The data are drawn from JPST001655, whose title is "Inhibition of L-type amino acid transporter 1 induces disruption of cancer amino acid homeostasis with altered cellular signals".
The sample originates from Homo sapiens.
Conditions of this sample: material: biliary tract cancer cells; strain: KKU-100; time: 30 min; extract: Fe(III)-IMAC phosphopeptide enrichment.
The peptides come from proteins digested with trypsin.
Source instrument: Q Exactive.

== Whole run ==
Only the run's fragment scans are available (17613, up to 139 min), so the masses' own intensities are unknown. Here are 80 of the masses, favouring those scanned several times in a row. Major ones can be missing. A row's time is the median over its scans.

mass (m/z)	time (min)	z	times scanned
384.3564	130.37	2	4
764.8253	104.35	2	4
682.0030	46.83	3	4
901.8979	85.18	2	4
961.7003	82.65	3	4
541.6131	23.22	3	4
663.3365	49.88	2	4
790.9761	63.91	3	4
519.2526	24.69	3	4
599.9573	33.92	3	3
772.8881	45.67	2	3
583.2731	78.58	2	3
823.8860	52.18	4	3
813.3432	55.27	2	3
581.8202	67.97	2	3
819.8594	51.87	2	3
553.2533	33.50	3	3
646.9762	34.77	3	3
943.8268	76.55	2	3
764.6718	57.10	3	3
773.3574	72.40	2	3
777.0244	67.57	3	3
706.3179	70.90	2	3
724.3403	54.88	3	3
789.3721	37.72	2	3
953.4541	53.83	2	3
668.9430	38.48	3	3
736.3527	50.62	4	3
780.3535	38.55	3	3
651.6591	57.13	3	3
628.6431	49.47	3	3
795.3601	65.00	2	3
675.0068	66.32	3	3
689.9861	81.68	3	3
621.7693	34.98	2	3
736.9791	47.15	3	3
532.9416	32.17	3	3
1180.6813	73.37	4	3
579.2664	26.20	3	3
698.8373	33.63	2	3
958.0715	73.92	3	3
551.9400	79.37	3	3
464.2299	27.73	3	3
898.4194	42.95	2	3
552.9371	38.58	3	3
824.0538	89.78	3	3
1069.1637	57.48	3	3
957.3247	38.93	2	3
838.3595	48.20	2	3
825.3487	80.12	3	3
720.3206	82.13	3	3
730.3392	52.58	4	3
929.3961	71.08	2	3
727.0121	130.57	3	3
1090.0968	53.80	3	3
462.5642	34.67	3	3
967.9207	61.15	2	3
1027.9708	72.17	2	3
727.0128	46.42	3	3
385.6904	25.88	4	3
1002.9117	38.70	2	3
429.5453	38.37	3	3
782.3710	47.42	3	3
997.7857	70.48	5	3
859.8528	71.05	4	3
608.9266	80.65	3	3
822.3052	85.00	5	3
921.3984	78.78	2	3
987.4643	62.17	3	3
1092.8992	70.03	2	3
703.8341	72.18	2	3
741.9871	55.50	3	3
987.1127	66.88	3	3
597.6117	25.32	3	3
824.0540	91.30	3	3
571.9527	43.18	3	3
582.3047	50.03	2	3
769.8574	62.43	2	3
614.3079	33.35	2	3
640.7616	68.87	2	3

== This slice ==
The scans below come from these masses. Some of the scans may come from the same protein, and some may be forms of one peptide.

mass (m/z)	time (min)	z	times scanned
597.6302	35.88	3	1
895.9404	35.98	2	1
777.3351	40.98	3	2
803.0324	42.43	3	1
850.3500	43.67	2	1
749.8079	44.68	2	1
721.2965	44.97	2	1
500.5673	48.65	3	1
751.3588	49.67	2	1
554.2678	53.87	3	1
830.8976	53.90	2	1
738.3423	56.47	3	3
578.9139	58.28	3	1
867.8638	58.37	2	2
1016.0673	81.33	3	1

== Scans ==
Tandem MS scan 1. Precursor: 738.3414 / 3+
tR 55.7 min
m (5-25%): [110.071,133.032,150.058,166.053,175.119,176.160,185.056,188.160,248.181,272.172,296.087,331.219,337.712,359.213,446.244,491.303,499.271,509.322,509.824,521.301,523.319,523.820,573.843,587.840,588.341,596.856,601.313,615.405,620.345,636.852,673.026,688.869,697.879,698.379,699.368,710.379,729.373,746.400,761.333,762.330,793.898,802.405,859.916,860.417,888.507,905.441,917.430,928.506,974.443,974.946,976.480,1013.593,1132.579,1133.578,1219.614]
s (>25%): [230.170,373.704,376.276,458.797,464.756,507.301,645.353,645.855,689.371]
Possible sequences:
  [+229.1629]-RASSDLS[+79.9663]IASS[+79.9663]EEDK[+229.1629] (confidence 50%)
  [+229.1629]-RASSDLS[+79.9663]IAS[+79.9663]SEEDK[+229.1629] (confidence 45%)
The fragments leave the site open.
Labelled peaks, assuming the first: 230.170 [whole tag] | 373.704 [b5++] | 376.276 [y1] | 464.756 [b7-H3PO4++] | 746.400 [b5] | 491.303 [y2] | 976.480 [y7-H3PO4] | 620.345 [y3] | 729.373 [b5-NH3] | 928.506 [b7-H3PO4] | 521.301 [b8-H3PO4++] | 905.441 [y6-H3PO4]

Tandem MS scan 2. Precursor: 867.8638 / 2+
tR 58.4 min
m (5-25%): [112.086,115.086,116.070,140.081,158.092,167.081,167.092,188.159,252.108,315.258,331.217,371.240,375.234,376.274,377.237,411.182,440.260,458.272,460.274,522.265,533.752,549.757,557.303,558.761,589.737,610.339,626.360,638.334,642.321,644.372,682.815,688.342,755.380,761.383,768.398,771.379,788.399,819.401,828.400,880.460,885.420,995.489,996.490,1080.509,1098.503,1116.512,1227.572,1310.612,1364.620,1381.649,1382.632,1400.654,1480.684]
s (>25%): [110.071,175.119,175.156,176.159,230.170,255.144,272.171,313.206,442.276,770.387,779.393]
Possible sequences:
  [+229.1629]-T[+79.9663]FGHNT[+79.9663]MDAVPR (confidence 99%)
Labelled peaks: 230.170 [whole tag] | 442.276 [y4] | 175.119 [y1] | 272.171 [y2] | 255.144 [y2-NH3] | 110.071 [H immonium] | 371.240 [y3] | 557.303 [y5] | 158.092 [y1-NH3] | 112.086 [R-NH3 immonium] | 688.342 [y6] | 885.420 [y8-H3PO4] | 411.182 [b1] | 460.274 [b2-H3PO4] | 771.379 [y7-H3PO4] | 768.398 [b5-H3PO4]

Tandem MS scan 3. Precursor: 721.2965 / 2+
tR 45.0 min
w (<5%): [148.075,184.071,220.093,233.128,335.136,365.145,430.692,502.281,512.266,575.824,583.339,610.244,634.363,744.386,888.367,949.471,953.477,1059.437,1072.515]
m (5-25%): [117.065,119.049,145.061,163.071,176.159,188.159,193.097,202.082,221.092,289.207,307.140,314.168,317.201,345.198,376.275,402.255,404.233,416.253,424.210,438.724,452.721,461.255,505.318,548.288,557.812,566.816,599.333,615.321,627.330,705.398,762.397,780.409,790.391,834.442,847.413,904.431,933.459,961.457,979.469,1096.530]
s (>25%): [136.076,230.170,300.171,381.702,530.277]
Possible sequences:
  [+229.1629]-SSGS[+79.9663]PYGGGYGSG (confidence 99%)
Labelled peaks: 136.076 [Y immonium] | 530.277 [b4-H3PO4] | 230.170 [whole tag] | 145.061 [y2-H2O] | 961.457 [b9-H3PO4] | 193.097 [internal YG-CO] | 627.330 [b5-H3PO4] | 202.082 [y3-H2O] | 790.391 [b6-H3PO4] | 904.431 [b8-H3PO4] | 847.413 [b7-H3PO4] | 404.233 [b2] | 317.201 [b1] | 163.071 [y2] | 461.255 [b3] | 221.092 [internal YG] | 289.207 [a1] | 335.136 [internal YGGG] | 888.367 [b6] | 610.244 [b4-H2O] | 1059.437 [b9] | 220.093 [y3] | 365.145 [y4-H2O]

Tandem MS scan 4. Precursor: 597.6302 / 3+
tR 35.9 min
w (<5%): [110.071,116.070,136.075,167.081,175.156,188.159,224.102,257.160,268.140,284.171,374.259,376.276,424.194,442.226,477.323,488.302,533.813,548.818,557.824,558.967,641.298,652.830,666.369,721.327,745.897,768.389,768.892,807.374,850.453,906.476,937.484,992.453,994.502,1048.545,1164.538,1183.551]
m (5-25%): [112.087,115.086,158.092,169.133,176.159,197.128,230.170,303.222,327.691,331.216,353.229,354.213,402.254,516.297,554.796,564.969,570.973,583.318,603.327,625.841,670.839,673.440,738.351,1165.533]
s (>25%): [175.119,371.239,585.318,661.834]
Possible sequences:
  [+229.1629]-TANS[+79.9663]PGSGARPDPVR (confidence 99%)
Labelled peaks: 371.239 [y3] | 175.119 [y1] | 661.834 [b12-H3PO4++] | 585.318 [b4-H3PO4] | 230.170 [whole tag] | 516.297 [b3] | 402.254 [b2] | 354.213 [y3-NH3] | 331.216 [b1] | 169.133 [internal PV-CO] | 564.969 [precursor-H3PO4+++] | 583.318 [y5] | 554.796 [y11++] | 112.087 [R-NH3 immonium] | 353.229 [y3-H2O] | 303.222 [a1] | 197.128 [internal PV] | 158.092 [y1-NH3] | 994.502 [y10-NH3] | 374.259 [a2] | 488.302 [a3] | 257.160 [y2-NH3] | 850.453 [y8-NH3] | 937.484 [y9-NH3]

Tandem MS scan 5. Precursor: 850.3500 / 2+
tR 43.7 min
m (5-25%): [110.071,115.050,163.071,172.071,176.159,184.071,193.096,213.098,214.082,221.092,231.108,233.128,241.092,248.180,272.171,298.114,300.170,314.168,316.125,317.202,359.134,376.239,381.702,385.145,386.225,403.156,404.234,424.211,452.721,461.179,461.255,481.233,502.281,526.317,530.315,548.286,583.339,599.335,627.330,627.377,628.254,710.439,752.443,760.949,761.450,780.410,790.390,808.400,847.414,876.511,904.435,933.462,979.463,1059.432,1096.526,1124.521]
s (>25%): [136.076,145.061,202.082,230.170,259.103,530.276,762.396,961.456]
Compared with scan 3, the neutral mass is about 258.11 Da heavier. Shared peaks include that scan's b1, b2, b3, b9 and y2.
Possible sequences:
  [+229.1629]-SSGS[+79.9663]PYGGGYGSGGGSG (confidence 70%)
Labelled peaks: 530.276 [b4-H3PO4] | 136.076 [Y immonium] | 230.170 [whole tag] | 202.082 [y3-H2O] | 145.061 [y2-H2O] | 259.103 [y4-H2O] | 961.456 [b9-H3PO4] | 790.390 [b6-H3PO4] | 627.330 [b5-H3PO4] | 163.071 [y2] | 904.435 [b8-H3PO4] | 847.414 [b7-H3PO4] | 461.255 [b3] | 317.202 [b1] | 316.125 [y5-H2O] | 404.234 [b2] | 172.071 [internal GGG] | 193.096 [internal YG-CO] | 628.254 [b4] | 115.050 [internal GG] | 221.092 [internal YG] | 1059.432 [b9] | 376.239 [a2] | 403.156 [y6-H2O] | 386.225 [b2-H2O] | 1124.521 [b10-H3PO4]

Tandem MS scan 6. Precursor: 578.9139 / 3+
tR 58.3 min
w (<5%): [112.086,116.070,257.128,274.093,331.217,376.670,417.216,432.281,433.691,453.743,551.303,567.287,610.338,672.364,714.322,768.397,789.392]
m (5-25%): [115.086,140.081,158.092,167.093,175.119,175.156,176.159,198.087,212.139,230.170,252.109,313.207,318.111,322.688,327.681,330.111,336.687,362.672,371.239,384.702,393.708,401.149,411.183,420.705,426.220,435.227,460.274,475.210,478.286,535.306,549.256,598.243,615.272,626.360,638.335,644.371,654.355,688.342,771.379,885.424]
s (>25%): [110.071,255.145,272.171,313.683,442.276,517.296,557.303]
The same neutral mass as scan 2, in a different charge state and at about the same time. Shared peaks include that scan's b1, y1, y2, y3, y4, y5 and y6.
Possible sequences:
  [+229.1629]-T[+79.9663]FGHNT[+79.9663]MDAVPR (confidence 99%)
Labelled peaks: 110.071 [H immonium] | 442.276 [y4] | 255.145 [y2-NH3] | 272.171 [y2] | 517.296 [b3-H3PO4] | 557.303 [y5] | 175.119 [y1] | 688.342 [y6] | 460.274 [b2-H3PO4] | 771.379 [y7-H3PO4] | 230.170 [whole tag] | 615.272 [b3] | 885.424 [y8-H3PO4] | 384.702 [b5-H3PO4++] | 371.239 [y3] | 327.681 [b4-H3PO4++] | 411.183 [b1] | 654.355 [b4-H3PO4] | 318.111 [internal MDA] | 598.243 [b8-H3PO4++] | 252.109 [internal HN] | 475.210 [b6-H3PO4++] | 158.092 [y1-NH3] | 112.086 [R-NH3 immonium] | 376.670 [b4++] | 768.397 [b5-H3PO4] | 433.691 [b5++]

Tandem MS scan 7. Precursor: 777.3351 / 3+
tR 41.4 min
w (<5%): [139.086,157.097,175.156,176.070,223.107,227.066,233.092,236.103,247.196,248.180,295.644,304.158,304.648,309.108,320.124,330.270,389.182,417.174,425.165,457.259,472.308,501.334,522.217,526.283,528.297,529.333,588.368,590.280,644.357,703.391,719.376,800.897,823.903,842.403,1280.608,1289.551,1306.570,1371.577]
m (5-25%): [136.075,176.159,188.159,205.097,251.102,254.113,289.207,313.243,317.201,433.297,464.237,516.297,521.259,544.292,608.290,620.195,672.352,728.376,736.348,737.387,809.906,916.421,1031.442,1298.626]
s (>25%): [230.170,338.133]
Possible sequences:
  [+229.1629]-SM[+15.9949]GSQEDDSGNK[+229.1629]PSS[+79.9663]YS (confidence 55%)
  [+229.1629]-SM[+15.9949]GSQEDDSGNK[+229.1629]PS[+79.9663]SYS (confidence 20%)
  [+229.1629]-SM[+15.9949]GSQEDDSGNK[+229.1629]PSSYS[+79.9663] (confidence 20%)
The fragments leave the site open.
Labelled peaks, assuming the first: 230.170 [whole tag] | 338.133 [y3-H3PO4] | 136.075 [Y immonium] | 317.201 [b1] | 608.290 [b4] | 289.207 [a1] | 544.292 [b4-CH4SO] | 251.102 [y2-H2O] | 736.348 [b5] | 916.421 [b7-CH4SO] | 521.259 [b3] | 464.237 [b2] | 1031.442 [b15++] | 672.352 [b5-CH4SO] | 620.195 [y5] | 457.259 [b3-CH4SO] | 590.280 [b4-H2O] | 425.165 [y4-H3PO4] | 522.217 [y5-H3PO4]

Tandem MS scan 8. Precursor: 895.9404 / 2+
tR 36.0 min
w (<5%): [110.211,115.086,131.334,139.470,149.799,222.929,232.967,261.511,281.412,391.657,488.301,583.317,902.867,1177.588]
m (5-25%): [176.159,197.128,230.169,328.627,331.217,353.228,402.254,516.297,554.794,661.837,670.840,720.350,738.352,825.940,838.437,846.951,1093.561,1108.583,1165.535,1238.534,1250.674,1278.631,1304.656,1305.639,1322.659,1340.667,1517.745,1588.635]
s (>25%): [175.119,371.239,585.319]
The same neutral mass as scan 4, at another charge and at about the same time. The peaks in common include that scan's b1, b2, b3, y1, y3, y5 and y11++.
Possible sequences:
  [+229.1629]-TANS[+79.9663]PGSGARPDPVR (confidence 99%)
Labelled peaks: 371.239 [y3] | 175.119 [y1] | 585.319 [b4-H3PO4] | 1322.659 [b12-H3PO4] | 230.169 [whole tag] | 846.951 [precursor-H3PO4++] | 331.217 [b1] | 516.297 [b3] | 661.837 [b12-H3PO4++] | 402.254 [b2] | 197.128 [internal PV] | 554.794 [y11++] | 353.228 [y3-H2O] | 1108.583 [y11] | 583.317 [y5] | 488.301 [a3]

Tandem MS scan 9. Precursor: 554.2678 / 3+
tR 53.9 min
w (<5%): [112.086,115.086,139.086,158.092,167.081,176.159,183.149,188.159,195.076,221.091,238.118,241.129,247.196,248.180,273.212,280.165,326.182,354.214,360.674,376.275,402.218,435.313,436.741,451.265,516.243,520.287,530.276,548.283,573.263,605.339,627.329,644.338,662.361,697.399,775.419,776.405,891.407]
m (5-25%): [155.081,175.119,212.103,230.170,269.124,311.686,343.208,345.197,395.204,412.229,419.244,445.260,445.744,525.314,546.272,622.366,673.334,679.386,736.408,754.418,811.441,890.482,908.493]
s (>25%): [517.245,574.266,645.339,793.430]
Possible sequences:
  [+229.1629]-DGDGVPGGGPLS[+79.9663]PAR (confidence 99%)
Labelled peaks: 574.266 [b4] | 517.245 [b3] | 793.430 [y9-H3PO4] | 645.339 [a5] | 343.208 [y3] | 736.408 [y8-H3PO4] | 622.366 [y6-H3PO4] | 175.119 [y1] | 673.334 [b5] | 155.081 [internal PG] | 890.482 [y10-H3PO4] | 212.103 [internal PGG] | 230.170 [whole tag] | 269.124 [internal PGGG] | 345.197 [b1] | 679.386 [y7-H3PO4] | 412.229 [y4-H3PO4] | 525.314 [y5-H3PO4] | 546.272 [a4] | 311.686 [y6-H3PO4++] | 445.744 [y10-H3PO4++] | 402.218 [b2] | 891.407 [y9] | 326.182 [y3-NH3] | 158.092 [y1-NH3] | 112.086 [R-NH3 immonium] | 360.674 [y6++]

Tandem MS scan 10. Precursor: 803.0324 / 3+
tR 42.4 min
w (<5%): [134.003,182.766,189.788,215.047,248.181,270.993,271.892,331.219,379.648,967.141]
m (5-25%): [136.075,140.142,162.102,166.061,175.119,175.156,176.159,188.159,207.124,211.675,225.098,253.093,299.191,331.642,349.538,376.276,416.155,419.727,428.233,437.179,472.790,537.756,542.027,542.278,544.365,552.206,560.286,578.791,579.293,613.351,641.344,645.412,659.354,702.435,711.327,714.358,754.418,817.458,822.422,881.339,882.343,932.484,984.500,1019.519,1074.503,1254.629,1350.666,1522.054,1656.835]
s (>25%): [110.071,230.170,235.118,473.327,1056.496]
Possible sequences:
  [+229.1629]-SEGGVYHDPHS[+79.9663]DDGTAPK[+229.1629] (confidence 85%)
  [+229.1629]-S[+79.9663]EGGVYHDPHSDDGTAPK[+229.1629] (confidence 5%)
The fragments leave the site open.
Labelled peaks, assuming the first: 473.327 [y2] | 110.071 [H immonium] | 230.170 [whole tag] | 235.118 [internal PH] | 1056.496 [b8-H2O] | 207.124 [internal PH-CO] | 702.435 [y5] | 544.365 [y3] | 376.276 [y1] | 1074.503 [b8] | 253.093 [internal HD] | 641.344 [b5-H2O] | 822.422 [b6] | 136.075 [Y immonium] | 542.278 [b4-H2O] | 416.155 [internal YHD] | 428.233 [b2-H2O] | 932.484 [y7] | 817.458 [y6] | 537.756 [b8++] | 560.286 [b4] | 645.412 [y4] | 225.098 [internal HD-CO] | 659.354 [b5]

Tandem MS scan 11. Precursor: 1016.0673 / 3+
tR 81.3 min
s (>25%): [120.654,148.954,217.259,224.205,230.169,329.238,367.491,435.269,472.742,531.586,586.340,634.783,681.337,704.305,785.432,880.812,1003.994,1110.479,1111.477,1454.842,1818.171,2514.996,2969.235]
Possible sequences:
  [+229.1629]-VQEAQDS[+79.9663]DSDS[+79.9663]EGGAAGGEADMDFLR (confidence 25%)
  [+229.1629]-VQEAQDS[+79.9663]DS[+79.9663]DSEGGAAGGEADMDFLR (confidence 20%)
  [+229.1629]-VQEAQDSDS[+79.9663]DS[+79.9663]EGGAAGGEADMDFLR (confidence 10%)
The fragments leave the site open.
Labelled peaks, assuming the first: 329.238 [b1] | 435.269 [y3] | 230.169 [whole tag] | 681.337 [y5] | 785.432 [b5] | 1111.477 [y10 isotope] | 586.340 [b3] | 1110.479 [y10]

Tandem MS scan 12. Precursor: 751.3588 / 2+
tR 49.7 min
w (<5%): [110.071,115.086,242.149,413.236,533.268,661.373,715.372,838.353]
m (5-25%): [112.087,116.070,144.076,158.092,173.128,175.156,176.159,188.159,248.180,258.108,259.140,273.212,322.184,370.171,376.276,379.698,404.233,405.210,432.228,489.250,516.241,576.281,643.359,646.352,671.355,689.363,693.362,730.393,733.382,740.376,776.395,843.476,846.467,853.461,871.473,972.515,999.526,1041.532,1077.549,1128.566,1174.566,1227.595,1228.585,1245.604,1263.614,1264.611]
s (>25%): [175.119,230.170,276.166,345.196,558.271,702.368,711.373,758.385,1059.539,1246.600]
Possible sequences:
  [+229.1629]-DSGS[+79.9663]ISLQETR (confidence 65%)
  [+229.1629]-DSGSIS[+79.9663]LQETR (confidence 35%)
The fragments leave the site open.
Labelled peaks, assuming the first: 702.368 [precursor-H3PO4++] | 276.166 [y2] | 1059.539 [y10-H3PO4] | 230.170 [whole tag] | 758.385 [b6-H3PO4] | 175.119 [y1] | 345.196 [b1] | 558.271 [b4-H3PO4] | 158.092 [y1-NH3] | 671.355 [b5-H3PO4] | 871.473 [b7-H3PO4] | 259.140 [y2-NH3] | 846.467 [y7] | 404.233 [a2] | 489.250 [b3] | 972.515 [y9-H3PO4] | 112.087 [R-NH3 immonium] | 999.526 [b8-H3PO4] | 733.382 [y6] | 432.228 [b2] | 1128.566 [b9-H3PO4] | 646.352 [y5] | 405.210 [y3] | 516.241 [y4-NH3] | 258.108 [internal QE] | 533.268 [y4] | 838.353 [b6-H2O] | 242.149 [internal LQ] | 715.372 [y6-H2O]

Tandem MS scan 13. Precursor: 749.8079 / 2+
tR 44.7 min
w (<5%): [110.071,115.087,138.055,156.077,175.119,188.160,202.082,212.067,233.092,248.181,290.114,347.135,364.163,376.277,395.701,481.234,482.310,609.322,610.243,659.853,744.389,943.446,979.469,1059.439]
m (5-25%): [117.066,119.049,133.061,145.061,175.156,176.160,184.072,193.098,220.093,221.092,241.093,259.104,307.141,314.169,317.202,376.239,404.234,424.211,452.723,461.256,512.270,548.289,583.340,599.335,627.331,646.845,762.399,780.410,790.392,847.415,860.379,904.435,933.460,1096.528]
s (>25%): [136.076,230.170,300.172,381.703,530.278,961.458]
Relative to scan 3, this peptide measures about 57.02 Da heavier. The peaks in common include scan 3's b1, b2, b3 and b9. Moved by the same mass: that scan's y2 to 220.093 (y3 here).
Possible sequences:
  [+229.1629]-SSGS[+79.9663]PYGGGYGSGG (confidence 99%)
Labelled peaks: 136.076 [Y immonium] | 530.278 [b4-H3PO4] | 230.170 [whole tag] | 961.458 [b9-H3PO4] | 145.061 [internal SG] | 259.104 [y4-H2O] | 133.061 [y2] | 193.098 [internal YG-CO] | 627.331 [b5-H3PO4] | 904.435 [b8-H3PO4] | 461.256 [b3] | 790.392 [b6-H3PO4] | 847.415 [b7-H3PO4] | 317.202 [b1] | 221.092 [internal YG] | 404.234 [b2] | 117.066 [internal SG-CO] | 220.093 [y3] | 376.239 [a2] | 1059.439 [b9] | 202.082 [y3-H2O] | 610.243 [b4-H2O]

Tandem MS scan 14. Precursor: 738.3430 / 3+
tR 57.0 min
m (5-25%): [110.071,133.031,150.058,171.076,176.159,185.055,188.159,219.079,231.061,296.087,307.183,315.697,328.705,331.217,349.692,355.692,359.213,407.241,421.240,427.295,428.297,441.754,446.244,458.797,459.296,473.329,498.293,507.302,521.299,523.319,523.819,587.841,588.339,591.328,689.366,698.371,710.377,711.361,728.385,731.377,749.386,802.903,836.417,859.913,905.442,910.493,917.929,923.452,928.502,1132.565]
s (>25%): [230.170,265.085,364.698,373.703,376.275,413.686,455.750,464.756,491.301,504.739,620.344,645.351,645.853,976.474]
Possible sequences:
  [+229.1629]-RASS[+79.9663]DLSIAS[+79.9663]SEEDK[+229.1629] (confidence 70%)
  [+229.1629]-RAS[+79.9663]SDLSIAS[+79.9663]SEEDK[+229.1629] (confidence 15%)
  [+229.1629]-RASS[+79.9663]DLSIASS[+79.9663]EEDK[+229.1629] (confidence 10%)
The fragments leave the site open.
Labelled peaks, assuming the first: 230.170 [whole tag] | 364.698 [b5-H3PO4++] | 376.275 [y1] | 620.344 [y3] | 491.301 [y2] | 504.739 [b7-H2O++] | 464.756 [b7-H3PO4++] | 976.474 [y7-H3PO4] | 413.686 [b5++] | 307.183 [b4-H3PO4++] | 749.386 [y4] | 728.385 [b5-H3PO4] | 928.502 [b7-H3PO4] | 836.417 [y5] | 905.442 [y6-H3PO4] | 421.240 [b6-H3PO4++] | 731.377 [y4-H2O] | 521.299 [b8-H3PO4++]

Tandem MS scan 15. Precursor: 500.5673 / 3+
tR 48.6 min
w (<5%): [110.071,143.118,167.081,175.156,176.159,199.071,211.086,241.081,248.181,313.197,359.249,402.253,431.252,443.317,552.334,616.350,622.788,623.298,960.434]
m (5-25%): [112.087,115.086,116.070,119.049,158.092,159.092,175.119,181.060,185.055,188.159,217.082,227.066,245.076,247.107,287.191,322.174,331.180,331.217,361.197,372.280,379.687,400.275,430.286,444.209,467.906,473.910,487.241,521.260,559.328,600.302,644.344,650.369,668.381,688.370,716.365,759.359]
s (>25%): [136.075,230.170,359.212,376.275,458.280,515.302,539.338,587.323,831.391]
Possible sequences:
  [+229.1629]-GLDEDRGS[+79.9663]WR (confidence 99%)
Labelled peaks: 230.170 [whole tag] | 515.302 [b3] | 175.119 [y1] | 487.241 [y4-H3PO4] | 322.174 [y5-H3PO4++] | 112.087 [R-NH3 immonium] | 444.209 [y7-H3PO4++] | 467.906 [precursor-H3PO4+++] | 287.191 [b1] | 158.092 [y1-NH3] | 400.275 [b2] | 361.197 [y2] | 644.344 [b4] | 379.687 [y6-H3PO4++] | 372.280 [a2] | 521.260 [b8-H3PO4++] | 159.092 [W immonium] | 616.350 [a4]
Looks chimeric with: [+229.1629]-EVEEDEYK[+229.1629], 3+, precursor 500.26. Ions: 376.275 [y1] | 458.280 [b2] | 539.338 [y2] | 587.323 [b3] | 668.381 [y3] | 716.365 [b4] | 831.391 [b5] | 960.434 [b6]

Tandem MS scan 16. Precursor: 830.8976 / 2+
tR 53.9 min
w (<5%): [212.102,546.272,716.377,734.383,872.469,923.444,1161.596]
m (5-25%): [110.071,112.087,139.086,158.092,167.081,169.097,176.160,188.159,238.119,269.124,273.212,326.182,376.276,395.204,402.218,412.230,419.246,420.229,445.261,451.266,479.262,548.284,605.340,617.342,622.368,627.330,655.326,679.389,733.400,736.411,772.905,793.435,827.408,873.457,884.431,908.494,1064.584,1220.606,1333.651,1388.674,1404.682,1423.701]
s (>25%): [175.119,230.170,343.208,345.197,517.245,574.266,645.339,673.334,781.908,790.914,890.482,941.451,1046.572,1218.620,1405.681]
The same neutral mass as scan 9, in a different charge state and at about the same time. The peaks in common include that scan's b1, b2, b3, b4, b5, y1 and y3.
Possible sequences:
  [+229.1629]-DGDGVPGGGPLS[+79.9663]PAR (confidence 99%)
Labelled peaks: 645.339 [a5] | 517.245 [b3] | 781.908 [precursor-H3PO4++] | 574.266 [b4] | 890.482 [y10-H3PO4] | 673.334 [b5] | 1046.572 [y12-H3PO4] | 343.208 [y3] | 175.119 [y1] | 230.170 [whole tag] | 1218.620 [y14-H3PO4] | 941.451 [b9] | 345.197 [b1] | 269.124 [internal PGGG] | 326.182 [y3-NH3] | 622.368 [y6-H3PO4] | 412.230 [y4-H3PO4] | 1220.606 [b12-H3PO4] | 655.326 [b5-H2O] | 402.218 [b2] | 884.431 [b8] | 679.389 [y7-H3PO4] | 112.087 [R-NH3 immonium] | 169.097 [internal PA] | 158.092 [y1-NH3] | 479.262 [internal PGGGPL] | 736.411 [y8-H3PO4] | 827.408 [b7] | 793.435 [y9-H3PO4] | 546.272 [a4] | 1161.596 [y13-H3PO4] | 923.444 [b9-H2O] | 212.102 [internal PGG]

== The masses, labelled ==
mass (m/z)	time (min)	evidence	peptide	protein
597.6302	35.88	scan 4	[+229.1629]-TANS[+79.9663]PGSGARPDPVR	DDX10
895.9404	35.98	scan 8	[+229.1629]-TANS[+79.9663]PGSGARPDPVR	DDX10
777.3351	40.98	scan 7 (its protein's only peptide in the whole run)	[+229.1629]-SM[+15.9949]GSQEDDSGNK[+229.1629]PSS[+79.9663]YS (site uncertain)	COPS3 (rests on one peptide)
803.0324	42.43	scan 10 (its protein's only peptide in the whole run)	[+229.1629]-SEGGVYHDPHS[+79.9663]DDGTAPK[+229.1629] (site uncertain)	CDKL5 (rests on one peptide)
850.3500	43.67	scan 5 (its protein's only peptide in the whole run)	[+229.1629]-SSGS[+79.9663]PYGGGYGSGGGSG (uncertain)	HNRNPA3, if the peptide is right (rests on one peptide)
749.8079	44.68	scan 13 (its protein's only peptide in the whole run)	[+229.1629]-SSGS[+79.9663]PYGGGYGSGG	HNRNPA3 (rests on one peptide)
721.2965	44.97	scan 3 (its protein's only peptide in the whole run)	[+229.1629]-SSGS[+79.9663]PYGGGYGSG	HNRNPA3 (rests on one peptide)
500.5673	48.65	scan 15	[+229.1629]-GLDEDRGS[+79.9663]WR	EIF3A
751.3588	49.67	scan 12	[+229.1629]-DSGS[+79.9663]ISLQETR (site uncertain)	SLK
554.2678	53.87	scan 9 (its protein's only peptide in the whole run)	[+229.1629]-DGDGVPGGGPLS[+79.9663]PAR	ARHGEF1 (rests on one peptide)
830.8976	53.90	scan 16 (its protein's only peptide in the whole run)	[+229.1629]-DGDGVPGGGPLS[+79.9663]PAR	ARHGEF1 (rests on one peptide)
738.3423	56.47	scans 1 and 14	[+229.1629]-RASS[+79.9663]DLSIAS[+79.9663]SEEDK[+229.1629] (site uncertain)	SLK
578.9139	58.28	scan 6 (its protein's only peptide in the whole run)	[+229.1629]-T[+79.9663]FGHNT[+79.9663]MDAVPR	SLC12A2 (rests on one peptide)
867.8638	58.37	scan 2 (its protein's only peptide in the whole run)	[+229.1629]-T[+79.9663]FGHNT[+79.9663]MDAVPR	SLC12A2 (rests on one peptide)
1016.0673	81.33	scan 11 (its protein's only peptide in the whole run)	[+229.1629]-VQEAQDS[+79.9663]DSDS[+79.9663]EGGAAGGEADMDFLR (only a guess)	SIRT2, if the peptide is right (rests on one peptide)

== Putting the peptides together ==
- Scans 1, 12 and 14: 2 peptides of STE20-like serine/threonine-protein kinase (SLK, Q9H2G2). These scans cover residues 338-352 and 776-786 of its 1235 residues.
- Scans 3 and 13: 2 peptides of Heterogeneous nuclear ribonucleoprotein A3 (HNRNPA3, P51991). These scans cover residues 355-368 of its 378 residues. Scan 5 may belong here too.